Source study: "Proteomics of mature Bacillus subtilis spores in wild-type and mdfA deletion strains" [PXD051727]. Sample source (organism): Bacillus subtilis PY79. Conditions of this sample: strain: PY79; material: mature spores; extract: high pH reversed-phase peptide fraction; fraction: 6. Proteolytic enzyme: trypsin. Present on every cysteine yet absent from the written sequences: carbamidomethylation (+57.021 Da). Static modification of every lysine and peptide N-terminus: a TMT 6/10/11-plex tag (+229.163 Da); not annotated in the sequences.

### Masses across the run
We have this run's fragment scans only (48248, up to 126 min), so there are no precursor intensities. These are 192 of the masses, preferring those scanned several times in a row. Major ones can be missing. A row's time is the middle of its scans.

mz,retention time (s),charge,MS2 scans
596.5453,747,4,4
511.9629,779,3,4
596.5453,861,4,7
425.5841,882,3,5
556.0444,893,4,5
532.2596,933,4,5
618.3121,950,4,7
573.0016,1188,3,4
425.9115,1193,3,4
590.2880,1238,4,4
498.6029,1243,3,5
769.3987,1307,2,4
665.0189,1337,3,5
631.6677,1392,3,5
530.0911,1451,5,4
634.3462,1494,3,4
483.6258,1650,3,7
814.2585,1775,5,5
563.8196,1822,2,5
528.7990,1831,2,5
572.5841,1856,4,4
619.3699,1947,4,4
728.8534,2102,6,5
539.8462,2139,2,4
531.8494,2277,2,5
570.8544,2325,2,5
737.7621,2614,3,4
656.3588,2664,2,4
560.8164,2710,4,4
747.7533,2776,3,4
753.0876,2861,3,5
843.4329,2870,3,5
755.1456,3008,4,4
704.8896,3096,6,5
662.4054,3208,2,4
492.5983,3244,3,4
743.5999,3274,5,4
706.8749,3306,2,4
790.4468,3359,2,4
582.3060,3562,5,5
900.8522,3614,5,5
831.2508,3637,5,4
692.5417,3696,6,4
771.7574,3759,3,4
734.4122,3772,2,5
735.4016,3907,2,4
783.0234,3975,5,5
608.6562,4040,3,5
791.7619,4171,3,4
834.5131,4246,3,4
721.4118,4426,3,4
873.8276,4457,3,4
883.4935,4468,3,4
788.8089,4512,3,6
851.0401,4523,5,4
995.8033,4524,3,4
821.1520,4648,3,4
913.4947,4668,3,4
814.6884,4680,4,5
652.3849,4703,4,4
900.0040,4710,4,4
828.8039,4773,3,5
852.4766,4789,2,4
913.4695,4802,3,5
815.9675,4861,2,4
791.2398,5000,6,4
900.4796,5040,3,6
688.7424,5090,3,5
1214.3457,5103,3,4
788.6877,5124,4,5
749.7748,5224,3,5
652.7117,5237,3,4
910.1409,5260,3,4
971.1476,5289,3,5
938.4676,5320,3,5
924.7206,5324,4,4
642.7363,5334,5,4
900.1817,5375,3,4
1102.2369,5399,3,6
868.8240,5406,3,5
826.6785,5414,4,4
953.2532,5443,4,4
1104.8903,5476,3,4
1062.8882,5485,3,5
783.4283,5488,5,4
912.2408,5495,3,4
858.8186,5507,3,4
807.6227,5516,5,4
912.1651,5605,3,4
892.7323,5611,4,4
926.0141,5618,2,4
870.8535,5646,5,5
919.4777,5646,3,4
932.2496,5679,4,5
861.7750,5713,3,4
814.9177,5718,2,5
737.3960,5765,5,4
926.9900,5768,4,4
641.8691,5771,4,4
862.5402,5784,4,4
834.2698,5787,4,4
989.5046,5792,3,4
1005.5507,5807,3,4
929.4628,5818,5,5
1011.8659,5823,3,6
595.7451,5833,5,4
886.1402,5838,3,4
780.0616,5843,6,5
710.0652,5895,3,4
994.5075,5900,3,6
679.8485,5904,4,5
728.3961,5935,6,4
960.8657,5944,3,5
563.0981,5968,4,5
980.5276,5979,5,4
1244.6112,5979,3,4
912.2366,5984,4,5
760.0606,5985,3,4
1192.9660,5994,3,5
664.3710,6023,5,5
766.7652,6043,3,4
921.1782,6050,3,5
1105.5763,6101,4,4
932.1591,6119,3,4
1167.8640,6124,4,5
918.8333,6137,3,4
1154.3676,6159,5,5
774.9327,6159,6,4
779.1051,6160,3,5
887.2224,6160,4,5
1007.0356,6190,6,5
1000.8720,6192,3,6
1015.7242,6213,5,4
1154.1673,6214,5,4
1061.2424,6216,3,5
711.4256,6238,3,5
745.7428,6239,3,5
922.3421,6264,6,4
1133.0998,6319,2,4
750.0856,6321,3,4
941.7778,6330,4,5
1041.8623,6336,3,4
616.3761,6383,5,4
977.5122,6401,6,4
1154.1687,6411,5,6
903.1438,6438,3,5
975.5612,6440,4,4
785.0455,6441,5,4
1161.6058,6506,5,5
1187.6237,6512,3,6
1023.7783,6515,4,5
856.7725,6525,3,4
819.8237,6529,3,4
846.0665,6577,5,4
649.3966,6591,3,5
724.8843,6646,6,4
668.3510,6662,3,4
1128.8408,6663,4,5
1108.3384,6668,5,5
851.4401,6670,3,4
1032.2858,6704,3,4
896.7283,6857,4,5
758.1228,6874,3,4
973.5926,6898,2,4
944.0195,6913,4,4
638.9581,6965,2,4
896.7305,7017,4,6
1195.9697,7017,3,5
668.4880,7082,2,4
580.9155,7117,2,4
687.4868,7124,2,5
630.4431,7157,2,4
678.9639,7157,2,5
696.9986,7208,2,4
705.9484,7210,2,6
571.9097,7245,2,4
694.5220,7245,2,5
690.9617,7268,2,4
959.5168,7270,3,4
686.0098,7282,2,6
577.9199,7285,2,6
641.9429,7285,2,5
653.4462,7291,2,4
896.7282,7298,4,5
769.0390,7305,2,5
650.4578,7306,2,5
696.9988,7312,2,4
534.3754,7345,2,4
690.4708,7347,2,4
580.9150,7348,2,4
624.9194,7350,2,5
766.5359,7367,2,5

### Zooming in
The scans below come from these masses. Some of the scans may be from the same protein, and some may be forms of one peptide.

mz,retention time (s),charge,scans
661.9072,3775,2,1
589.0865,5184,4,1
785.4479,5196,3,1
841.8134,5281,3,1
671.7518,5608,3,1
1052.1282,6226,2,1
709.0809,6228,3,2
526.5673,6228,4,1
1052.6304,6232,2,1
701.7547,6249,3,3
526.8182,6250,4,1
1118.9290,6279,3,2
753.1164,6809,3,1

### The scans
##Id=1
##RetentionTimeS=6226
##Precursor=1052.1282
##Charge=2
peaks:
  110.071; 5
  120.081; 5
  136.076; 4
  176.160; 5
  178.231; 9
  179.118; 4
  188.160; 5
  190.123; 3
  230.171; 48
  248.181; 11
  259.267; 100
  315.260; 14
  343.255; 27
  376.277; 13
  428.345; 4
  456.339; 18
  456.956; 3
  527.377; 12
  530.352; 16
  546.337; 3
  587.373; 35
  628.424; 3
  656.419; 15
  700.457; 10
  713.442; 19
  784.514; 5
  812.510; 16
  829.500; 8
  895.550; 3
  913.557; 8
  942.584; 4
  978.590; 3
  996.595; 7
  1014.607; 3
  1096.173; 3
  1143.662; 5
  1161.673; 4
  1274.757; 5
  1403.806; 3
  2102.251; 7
Best candidate: LIAEGVTTFIEIGPGK
Posterior probability: 0.99
Other candidates: none in contention
From: Malonyl CoA-acyl carrier protein transacylase (fabD, P71019)
Peak assignments:
y1 376.277
y3 530.352
y4 587.373
y5 700.457
y6 829.500
y7 942.584
b1 343.255
b2 456.339
b3 527.377
b4 656.419
b5 713.442
b6 812.510
b7 913.557
b8 1014.607
b9 1161.673
b10 1274.757
b11 1403.806
b7-H2O 895.550
b8-H2O 996.595
b9-H2O 1143.662
a1 315.260
a2 428.345
a4 628.424
a6 784.514
immonium F 120.081
tag ion 230.171

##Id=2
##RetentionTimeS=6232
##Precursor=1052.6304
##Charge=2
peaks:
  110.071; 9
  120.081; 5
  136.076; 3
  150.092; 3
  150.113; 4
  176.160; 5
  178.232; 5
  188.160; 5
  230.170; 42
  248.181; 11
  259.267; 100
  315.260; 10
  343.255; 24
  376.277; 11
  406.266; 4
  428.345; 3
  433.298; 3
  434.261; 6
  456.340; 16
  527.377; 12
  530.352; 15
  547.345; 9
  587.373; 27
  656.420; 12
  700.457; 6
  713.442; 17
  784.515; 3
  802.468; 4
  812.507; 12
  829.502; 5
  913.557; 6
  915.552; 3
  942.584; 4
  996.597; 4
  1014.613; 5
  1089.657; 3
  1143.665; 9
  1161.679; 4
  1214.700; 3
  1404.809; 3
Best candidate: LIAEGVTTFIEIGPGK selected as M+1
Posterior probability: 0.99
Other candidates: none in contention
From: Malonyl CoA-acyl carrier protein transacylase (fabD, P71019)
Peak assignments:
y1 376.277
y2 433.298
y3 530.352
y4 587.373
y5 700.457
y6 829.502
y7 942.584
y8 1089.657
b1 343.255
b2 456.340
b3 527.377
b4 656.420
b5 713.442
b6 812.507
b7 913.557
b8 1014.613
b9 1161.679
b8-H2O 996.597
b9-H2O 1143.665
a1 315.260
a2 428.345
a6 784.515
immonium F 120.081
tag ion 230.170

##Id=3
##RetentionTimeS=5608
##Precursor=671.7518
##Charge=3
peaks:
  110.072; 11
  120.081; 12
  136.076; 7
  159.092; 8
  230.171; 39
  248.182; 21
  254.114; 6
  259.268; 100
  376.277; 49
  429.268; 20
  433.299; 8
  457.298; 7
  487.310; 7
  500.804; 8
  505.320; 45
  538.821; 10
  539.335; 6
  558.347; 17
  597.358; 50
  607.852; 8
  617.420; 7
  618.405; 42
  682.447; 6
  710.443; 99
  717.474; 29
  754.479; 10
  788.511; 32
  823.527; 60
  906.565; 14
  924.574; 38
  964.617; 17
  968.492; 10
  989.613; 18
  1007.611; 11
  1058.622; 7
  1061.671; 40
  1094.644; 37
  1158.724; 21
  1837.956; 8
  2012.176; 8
Best candidate: AQPALLTTSIAVLEK
Posterior probability: 0.99
Other candidates: none in contention
From: Malonyl CoA-acyl carrier protein transacylase (fabD, P71019)
Peak assignments:
y1 376.277
y2 505.320
y3 618.405
y4 717.474
y5 788.511
b2 429.268
b4 597.358
b5 710.443
b6 823.527
b7 924.574
y2-H2O 487.310
b7-H2O 906.565
b8-H2O 1007.611
b9-H2O 1094.644
a5 682.447
tag ion 230.171

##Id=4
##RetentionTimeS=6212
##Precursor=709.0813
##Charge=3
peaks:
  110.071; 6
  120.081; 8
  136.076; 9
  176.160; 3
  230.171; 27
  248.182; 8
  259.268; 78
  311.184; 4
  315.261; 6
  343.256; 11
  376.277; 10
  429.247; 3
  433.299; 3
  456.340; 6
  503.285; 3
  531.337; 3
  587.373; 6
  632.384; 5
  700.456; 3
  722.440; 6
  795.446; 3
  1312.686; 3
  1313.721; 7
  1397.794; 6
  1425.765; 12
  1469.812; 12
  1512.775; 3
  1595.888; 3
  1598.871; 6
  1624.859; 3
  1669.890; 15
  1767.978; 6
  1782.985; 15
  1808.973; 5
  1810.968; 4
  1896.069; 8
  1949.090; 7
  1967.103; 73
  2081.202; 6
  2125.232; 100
Compared with scan 1, this peptide measures about 21.98 Da heavier. Recurring here: scan 1's b1, b2, y1, y4 and y5.
Best candidate: LIAEGVTTFIEIGPGK + a sodium ion in place of a proton (+21.982 Da) (site open)
Posterior probability: 0.90
Other candidates: none in contention
From: Malonyl CoA-acyl carrier protein transacylase (fabD, P71019)
Peak assignments:
y1 376.277
y2 433.299
y4 587.373
y5 700.456
y10 1313.721
y12 1469.812
y13 1598.871
y14 1669.890
y15 1782.985
b1 343.256
b2 456.340
b13 1595.888
a1 315.261
p 2125.232
immonium F 120.081
tag ion 230.171

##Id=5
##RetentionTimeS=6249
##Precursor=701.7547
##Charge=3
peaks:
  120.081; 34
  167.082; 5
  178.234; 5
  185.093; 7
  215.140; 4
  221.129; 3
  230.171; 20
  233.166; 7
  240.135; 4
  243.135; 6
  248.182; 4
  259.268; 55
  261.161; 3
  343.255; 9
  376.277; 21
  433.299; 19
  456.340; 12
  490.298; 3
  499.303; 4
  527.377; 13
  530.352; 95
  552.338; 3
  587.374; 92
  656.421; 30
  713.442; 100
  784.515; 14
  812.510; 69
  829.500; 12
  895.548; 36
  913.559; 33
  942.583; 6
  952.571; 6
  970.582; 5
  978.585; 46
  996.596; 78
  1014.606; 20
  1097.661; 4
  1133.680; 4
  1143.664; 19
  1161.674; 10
The same neutral mass as scan 1, at another charge and at about the same time. The peaks in common include scan 1's b7, b8, b9, y1, y3, y4, y6 and y7.
Best candidate: LIAEGVTTFIEIGPGK
Posterior probability: 0.99
Other candidates: none in contention
From: Malonyl CoA-acyl carrier protein transacylase (fabD, P71019)
Peak assignments:
y1 376.277
y2 433.299
y3 530.352
y4 587.374
y6 829.500
y7 942.583
b1 343.255
b2 456.340
b3 527.377
b4 656.421
b5 713.442
b6 812.510
b7 913.559
b8 1014.606
b9 1161.674
b7-H2O 895.548
b8-H2O 996.596
b9-H2O 1143.664
a6 784.515
a9 1133.680
int. IE-CO 215.140
int. FI-CO 233.166
int. IE 243.135
int. FI 261.161
immonium F 120.081
tag ion 230.171

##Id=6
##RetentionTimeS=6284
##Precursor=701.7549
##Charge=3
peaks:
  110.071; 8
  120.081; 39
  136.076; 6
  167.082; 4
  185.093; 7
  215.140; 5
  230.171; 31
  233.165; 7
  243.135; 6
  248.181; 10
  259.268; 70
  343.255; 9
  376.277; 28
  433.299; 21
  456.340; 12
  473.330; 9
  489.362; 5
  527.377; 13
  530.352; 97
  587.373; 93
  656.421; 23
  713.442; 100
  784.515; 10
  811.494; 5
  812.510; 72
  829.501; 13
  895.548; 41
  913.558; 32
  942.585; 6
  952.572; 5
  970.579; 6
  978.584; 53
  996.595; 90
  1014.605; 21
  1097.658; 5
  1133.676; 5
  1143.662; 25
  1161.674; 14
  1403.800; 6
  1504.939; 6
Same precursor as scan 5. Recurring here: that scan's b8, b9, y1, y2, y3, y4, y6 and y7.
Best candidate: LIAEGVTTFIEIGPGK
Posterior probability: 0.99
Other candidates: none in contention
From: Malonyl CoA-acyl carrier protein transacylase (fabD, P71019)
Peak assignments:
y1 376.277
y2 433.299
y3 530.352
y4 587.373
y6 829.501
y7 942.585
b1 343.255
b2 456.340
b3 527.377
b4 656.421
b5 713.442
b6 812.510
b7 913.558
b8 1014.605
b9 1161.674
b11 1403.800
y6-H2O 811.494
b7-H2O 895.548
b8-H2O 996.595
b9-H2O 1143.662
a6 784.515
a9 1133.676
int. IE-CO 215.140
int. IE 243.135
immonium F 120.081
tag ion 230.171

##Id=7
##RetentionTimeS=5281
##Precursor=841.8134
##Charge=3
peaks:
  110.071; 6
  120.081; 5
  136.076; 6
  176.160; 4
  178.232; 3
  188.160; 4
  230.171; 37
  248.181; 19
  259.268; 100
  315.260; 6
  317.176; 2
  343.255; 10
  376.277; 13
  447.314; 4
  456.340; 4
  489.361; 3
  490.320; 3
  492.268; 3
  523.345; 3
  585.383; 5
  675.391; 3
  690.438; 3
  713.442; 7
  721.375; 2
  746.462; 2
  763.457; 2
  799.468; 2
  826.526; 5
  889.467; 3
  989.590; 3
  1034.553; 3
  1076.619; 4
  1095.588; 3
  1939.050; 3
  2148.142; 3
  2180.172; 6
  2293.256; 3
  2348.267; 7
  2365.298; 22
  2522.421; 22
Best candidate: LIEQLYSPVRFEESINK
Posterior probability: 0.99
Other candidates: none in contention
From: Malonyl CoA-acyl carrier protein transacylase (fabD, P71019)
Peak assignments:
y1 376.277
y2 490.320
y4 690.438
y7 1095.588
y14 1939.050
y15++ 1034.553
b1 343.255
b2 456.340
b3 585.383
b4 713.442
b5 826.526
b6 989.590
b7 1076.619
b16 2148.142
a1 315.260
immonium F 120.081
immonium Y 136.076
tag ion 230.171

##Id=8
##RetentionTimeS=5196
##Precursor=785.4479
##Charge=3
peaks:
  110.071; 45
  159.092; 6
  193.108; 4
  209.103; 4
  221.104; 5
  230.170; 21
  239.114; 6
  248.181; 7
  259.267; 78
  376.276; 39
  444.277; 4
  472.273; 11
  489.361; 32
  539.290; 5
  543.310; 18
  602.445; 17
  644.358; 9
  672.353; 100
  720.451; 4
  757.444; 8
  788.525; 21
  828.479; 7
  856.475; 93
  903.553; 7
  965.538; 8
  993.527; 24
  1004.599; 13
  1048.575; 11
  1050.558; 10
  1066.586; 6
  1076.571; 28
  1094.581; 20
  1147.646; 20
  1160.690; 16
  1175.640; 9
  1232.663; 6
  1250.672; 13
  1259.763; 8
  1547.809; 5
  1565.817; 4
Best candidate: GNAAEIAHTVGVTDWLIK selected as M+1
Posterior probability: 0.99
Other candidates: none in contention
From: Hydroxyethylthiazole kinase (thiM, P39593)
Peak assignments:
y1 376.276
y2 489.361
y3 602.445
y4 788.525
y5 903.553
y6 1004.599
y8 1160.690
y9 1259.763
b3 472.273
b4 543.310
b5 672.353
b7 856.475
b8 993.527
b9 1094.581
b11 1250.672
b14 1565.817
b9-H2O 1076.571
b10-H2O 1175.640
b11-H2O 1232.663
b14-H2O 1547.809
a3 444.277
a5 644.358
a7 828.479
a8 965.538
a9 1066.586
int. AH 209.103
int. HT-H2O 221.104
int. HT 239.114
immonium H 110.071
immonium W 159.092
tag ion 230.170

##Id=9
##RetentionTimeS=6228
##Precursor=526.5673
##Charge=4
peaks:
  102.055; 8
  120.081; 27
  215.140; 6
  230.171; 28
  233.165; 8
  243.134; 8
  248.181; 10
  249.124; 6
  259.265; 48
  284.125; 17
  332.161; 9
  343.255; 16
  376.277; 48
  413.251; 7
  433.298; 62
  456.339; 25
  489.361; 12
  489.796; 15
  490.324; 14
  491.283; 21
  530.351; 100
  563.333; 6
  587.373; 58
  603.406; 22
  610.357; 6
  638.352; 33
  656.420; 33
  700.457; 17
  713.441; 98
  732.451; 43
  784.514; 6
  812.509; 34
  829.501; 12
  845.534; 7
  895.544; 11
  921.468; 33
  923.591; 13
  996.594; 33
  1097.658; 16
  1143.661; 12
The same neutral mass as scan 1, in a different charge state and at about the same time. The peaks in common include that scan's b4, b5, b6, y1, y3, y4, y5 and y6.
Best candidate: LIAEGVTTFIEIGPGK
Posterior probability: 0.99
Other candidates: none in contention
From: Malonyl CoA-acyl carrier protein transacylase (fabD, P71019)
Peak assignments:
y1 376.277
y2 433.298
y3 530.351
y4 587.373
y5 700.457
y6 829.501
b1 343.255
b2 456.339
b4 656.420
b5 713.441
b6 812.509
b7-H2O 895.544
b8-H2O 996.594
b9-H2O 1143.661
a6 784.514
int. IE-CO 215.140
int. IE 243.134
int. TF 249.124
immonium E 102.055
immonium F 120.081
tag ion 230.171

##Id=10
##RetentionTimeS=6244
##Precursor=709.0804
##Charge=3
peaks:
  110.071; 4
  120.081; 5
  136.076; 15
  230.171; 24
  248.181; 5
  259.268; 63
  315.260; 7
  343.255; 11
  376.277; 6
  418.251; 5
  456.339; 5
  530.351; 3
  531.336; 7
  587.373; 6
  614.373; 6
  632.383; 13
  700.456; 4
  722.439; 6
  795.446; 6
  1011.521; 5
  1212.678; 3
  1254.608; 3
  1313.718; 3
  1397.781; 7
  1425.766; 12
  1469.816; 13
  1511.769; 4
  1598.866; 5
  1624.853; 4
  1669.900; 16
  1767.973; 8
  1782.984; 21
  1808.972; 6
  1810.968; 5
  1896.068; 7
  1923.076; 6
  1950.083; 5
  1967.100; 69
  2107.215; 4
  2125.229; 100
Same precursor as scan 4. Shared peaks include scan 4's y1, y4, y5, y10, y12, y13, y14 and y15.
Best candidate: LIAEGVTTFIEIGPGK and a sodium ion in place of a proton (+21.982 Da), position not fixed by the fragments
Posterior probability: 0.90
Other candidates: none in contention
From: Malonyl CoA-acyl carrier protein transacylase (fabD, P71019)
Peak assignments:
y1 376.277
y3 530.351
y4 587.373
y5 700.456
y9 1212.678
y10 1313.718
y12 1469.816
y13 1598.866
y14 1669.900
y15 1782.984
b1 343.255
b2 456.339
a1 315.260
p 2125.229
immonium F 120.081
tag ion 230.171

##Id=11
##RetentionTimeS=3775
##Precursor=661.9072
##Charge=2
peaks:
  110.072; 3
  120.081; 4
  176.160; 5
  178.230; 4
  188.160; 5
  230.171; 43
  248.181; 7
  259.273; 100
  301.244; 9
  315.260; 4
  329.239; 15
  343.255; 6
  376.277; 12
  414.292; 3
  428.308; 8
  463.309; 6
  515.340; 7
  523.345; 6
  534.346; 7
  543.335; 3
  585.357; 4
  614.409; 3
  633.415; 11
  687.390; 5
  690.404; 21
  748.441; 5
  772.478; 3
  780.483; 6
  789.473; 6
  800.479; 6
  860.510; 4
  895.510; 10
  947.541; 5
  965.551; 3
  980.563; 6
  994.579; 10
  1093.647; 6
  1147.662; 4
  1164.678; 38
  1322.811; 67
Best candidate: VVFDVASK
Posterior probability: 0.99
Other candidates: none in contention
From: Asparagine synthetase [glutamine-hydrolyzing] 1 (asnB, P54420)
Peak assignments:
y1 376.277
y2 463.309
y3 534.346
y4 633.415
y5 748.441
y6 895.510
y7 994.579
b1 329.239
b2 428.308
b4 690.404
b5 789.473
b6 860.510
b7 947.541
a1 301.244
p 1322.811
immonium F 120.081
tag ion 230.171

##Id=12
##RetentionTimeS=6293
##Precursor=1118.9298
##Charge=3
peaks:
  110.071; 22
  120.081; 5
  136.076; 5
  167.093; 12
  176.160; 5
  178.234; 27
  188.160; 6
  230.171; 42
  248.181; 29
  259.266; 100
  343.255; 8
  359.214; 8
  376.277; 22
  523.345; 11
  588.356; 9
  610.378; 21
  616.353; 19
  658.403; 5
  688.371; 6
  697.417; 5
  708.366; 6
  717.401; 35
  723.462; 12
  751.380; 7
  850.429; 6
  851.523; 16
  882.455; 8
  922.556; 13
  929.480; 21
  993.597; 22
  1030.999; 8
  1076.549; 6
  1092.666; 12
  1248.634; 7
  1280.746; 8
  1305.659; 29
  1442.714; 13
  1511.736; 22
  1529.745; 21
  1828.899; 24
Best candidate: ESGITPDFTAGHSLGEYSALVAAGALSFK
Posterior probability: 0.99
Other candidates: none in contention
From: Malonyl CoA-acyl carrier protein transacylase (fabD, P71019)
Peak assignments:
y1 376.277
y2 523.345
y3 610.378
y4 723.462
y6 851.523
y7 922.556
y8 993.597
y9 1092.666
b1 359.214
b4 616.353
b5 717.401
b7 929.480
b8 1076.549
b10 1248.634
b11 1305.659
b12 1442.714
b13 1529.745
b15++ 850.429
b16 1828.899
b13-H2O 1511.736
b18-H2O++ 1030.999
a4 588.356
immonium H 110.071
immonium F 120.081
immonium Y 136.076
tag ion 230.171

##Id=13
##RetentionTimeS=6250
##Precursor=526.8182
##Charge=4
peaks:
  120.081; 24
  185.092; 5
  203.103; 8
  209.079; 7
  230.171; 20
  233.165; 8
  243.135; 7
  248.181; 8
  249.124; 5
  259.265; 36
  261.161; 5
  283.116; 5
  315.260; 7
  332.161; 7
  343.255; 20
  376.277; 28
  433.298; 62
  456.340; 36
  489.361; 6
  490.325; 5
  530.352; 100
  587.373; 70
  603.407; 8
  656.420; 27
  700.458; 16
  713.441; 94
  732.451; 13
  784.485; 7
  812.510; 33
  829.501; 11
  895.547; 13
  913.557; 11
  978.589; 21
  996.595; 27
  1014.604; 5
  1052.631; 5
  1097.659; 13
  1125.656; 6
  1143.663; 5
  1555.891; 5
Best candidate: LIAEGVTTFIEIGPGK selected as M+1
Posterior probability: 0.99
Other candidates: none in contention
From: Malonyl CoA-acyl carrier protein transacylase (fabD, P71019)
Peak assignments:
y1 376.277
y2 433.298
y3 530.352
y4 587.373
y5 700.458
y6 829.501
b1 343.255
b2 456.340
b4 656.420
b5 713.441
b6 812.510
b7 913.557
b8 1014.604
b7-H2O 895.547
b8-H2O 996.595
b9-H2O 1143.663
b13-H2O 1555.891
a1 315.260
int. TT-H2O 185.092
int. TT 203.103
int. FI-CO 233.165
int. IE 243.135
int. TF 249.124
int. FI 261.161
immonium F 120.081
tag ion 230.171

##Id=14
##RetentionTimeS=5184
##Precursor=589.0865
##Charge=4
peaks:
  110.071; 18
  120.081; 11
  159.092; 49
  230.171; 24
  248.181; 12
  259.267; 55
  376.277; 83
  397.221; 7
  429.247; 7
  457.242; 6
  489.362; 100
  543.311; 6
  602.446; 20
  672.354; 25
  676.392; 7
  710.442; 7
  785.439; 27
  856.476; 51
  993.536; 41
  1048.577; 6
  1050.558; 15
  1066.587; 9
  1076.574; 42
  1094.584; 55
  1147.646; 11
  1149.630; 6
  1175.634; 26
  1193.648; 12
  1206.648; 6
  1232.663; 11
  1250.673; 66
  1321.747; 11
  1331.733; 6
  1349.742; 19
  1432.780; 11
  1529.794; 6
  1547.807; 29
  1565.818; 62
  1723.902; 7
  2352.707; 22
Best candidate: GNAAEIAHTVGVTDWLIK
Posterior probability: 0.99
Other candidates: none in contention
From: Hydroxyethylthiazole kinase (thiM, P39593)
Peak assignments:
y1 376.277
y2 489.362
y3 602.446
b4 543.311
b5 672.354
b6 785.439
b7 856.476
b8 993.536
b9 1094.584
b10 1193.648
b11 1250.673
b12 1349.742
b14 1565.818
b9-H2O 1076.574
b10-H2O 1175.634
b11-H2O 1232.663
b12-H2O 1331.733
b13-H2O 1432.780
b14-H2O 1547.807
a9 1066.587
a12 1321.747
immonium H 110.071
immonium W 159.092
tag ion 230.171

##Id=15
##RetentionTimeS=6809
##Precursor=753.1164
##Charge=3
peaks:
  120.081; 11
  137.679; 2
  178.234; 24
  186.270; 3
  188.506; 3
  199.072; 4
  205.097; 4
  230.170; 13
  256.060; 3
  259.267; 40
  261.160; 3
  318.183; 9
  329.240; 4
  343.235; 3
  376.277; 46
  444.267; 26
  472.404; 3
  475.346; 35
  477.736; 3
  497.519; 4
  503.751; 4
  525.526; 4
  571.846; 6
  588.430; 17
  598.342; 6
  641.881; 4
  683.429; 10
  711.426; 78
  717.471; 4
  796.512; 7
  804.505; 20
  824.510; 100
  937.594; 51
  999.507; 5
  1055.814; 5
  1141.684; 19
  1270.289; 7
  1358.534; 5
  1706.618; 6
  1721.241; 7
Best candidate: unidentified

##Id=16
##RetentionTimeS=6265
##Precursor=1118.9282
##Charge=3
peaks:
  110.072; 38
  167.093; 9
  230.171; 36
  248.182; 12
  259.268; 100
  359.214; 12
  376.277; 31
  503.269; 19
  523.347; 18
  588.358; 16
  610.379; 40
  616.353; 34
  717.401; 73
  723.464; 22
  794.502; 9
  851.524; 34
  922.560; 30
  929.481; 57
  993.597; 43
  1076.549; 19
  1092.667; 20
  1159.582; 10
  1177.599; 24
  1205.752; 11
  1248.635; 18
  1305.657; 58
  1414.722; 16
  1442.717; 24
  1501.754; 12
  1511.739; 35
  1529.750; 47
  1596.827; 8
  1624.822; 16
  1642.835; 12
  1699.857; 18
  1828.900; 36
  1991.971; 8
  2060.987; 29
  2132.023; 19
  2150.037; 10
Same precursor as scan 12 and at about the same time. Shared peaks include scan 12's y1, y2, y3, y4, y6, y7, y8 and y9.
Best candidate: ESGITPDFTAGHSLGEYSALVAAGALSFK
Posterior probability: 0.99
Other candidates: none in contention
From: Malonyl CoA-acyl carrier protein transacylase (fabD, P71019)
Peak assignments:
y1 376.277
y2 523.347
y3 610.379
y4 723.464
y5 794.502
y6 851.524
y7 922.560
y8 993.597
y9 1092.667
y10 1205.752
b1 359.214
b3 503.269
b4 616.353
b5 717.401
b7 929.481
b8 1076.549
b9 1177.599
b10 1248.635
b11 1305.657
b12 1442.717
b13 1529.750
b14 1642.835
b15 1699.857
b16 1828.900
b17 1991.971
b19 2150.037
b9-H2O 1159.582
b13-H2O 1511.739
b14-H2O 1624.822
b18-H2O 2060.987
b19-H2O 2132.023
a4 588.358
a12 1414.722
a13 1501.754
immonium H 110.072
tag ion 230.171

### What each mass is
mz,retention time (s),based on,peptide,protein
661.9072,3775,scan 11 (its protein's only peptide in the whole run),VVFDVASK,asnB (rests on one peptide)
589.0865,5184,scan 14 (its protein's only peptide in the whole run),GNAAEIAHTVGVTDWLIK,thiM (rests on one peptide)
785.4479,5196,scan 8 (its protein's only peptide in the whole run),GNAAEIAHTVGVTDWLIK selected as M+1,thiM (rests on one peptide)
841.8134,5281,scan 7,LIEQLYSPVRFEESINK,fabD
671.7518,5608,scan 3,AQPALLTTSIAVLEK,fabD
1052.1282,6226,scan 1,LIAEGVTTFIEIGPGK,fabD
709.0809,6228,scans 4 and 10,LIAEGVTTFIEIGPGK with a sodium ion in place of a proton (+21.982 Da) (unlocalised),fabD
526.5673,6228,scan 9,LIAEGVTTFIEIGPGK,fabD
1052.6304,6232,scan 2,LIAEGVTTFIEIGPGK selected as M+1,fabD
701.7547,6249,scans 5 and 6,LIAEGVTTFIEIGPGK,fabD
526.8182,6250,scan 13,LIAEGVTTFIEIGPGK selected as M+1,fabD
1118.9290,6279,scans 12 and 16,ESGITPDFTAGHSLGEYSALVAAGALSFK,fabD
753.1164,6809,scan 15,unlabelled,-

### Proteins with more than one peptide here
- Scans 1, 2, 3, 4, 5, 6, 7, 9, 10, 12, 13 and 16: 4 peptides of Malonyl CoA-acyl carrier protein transacylase (fabD, P71019). These scans cover residues 62-76, 79-107 and 247-279 of its 317 residues.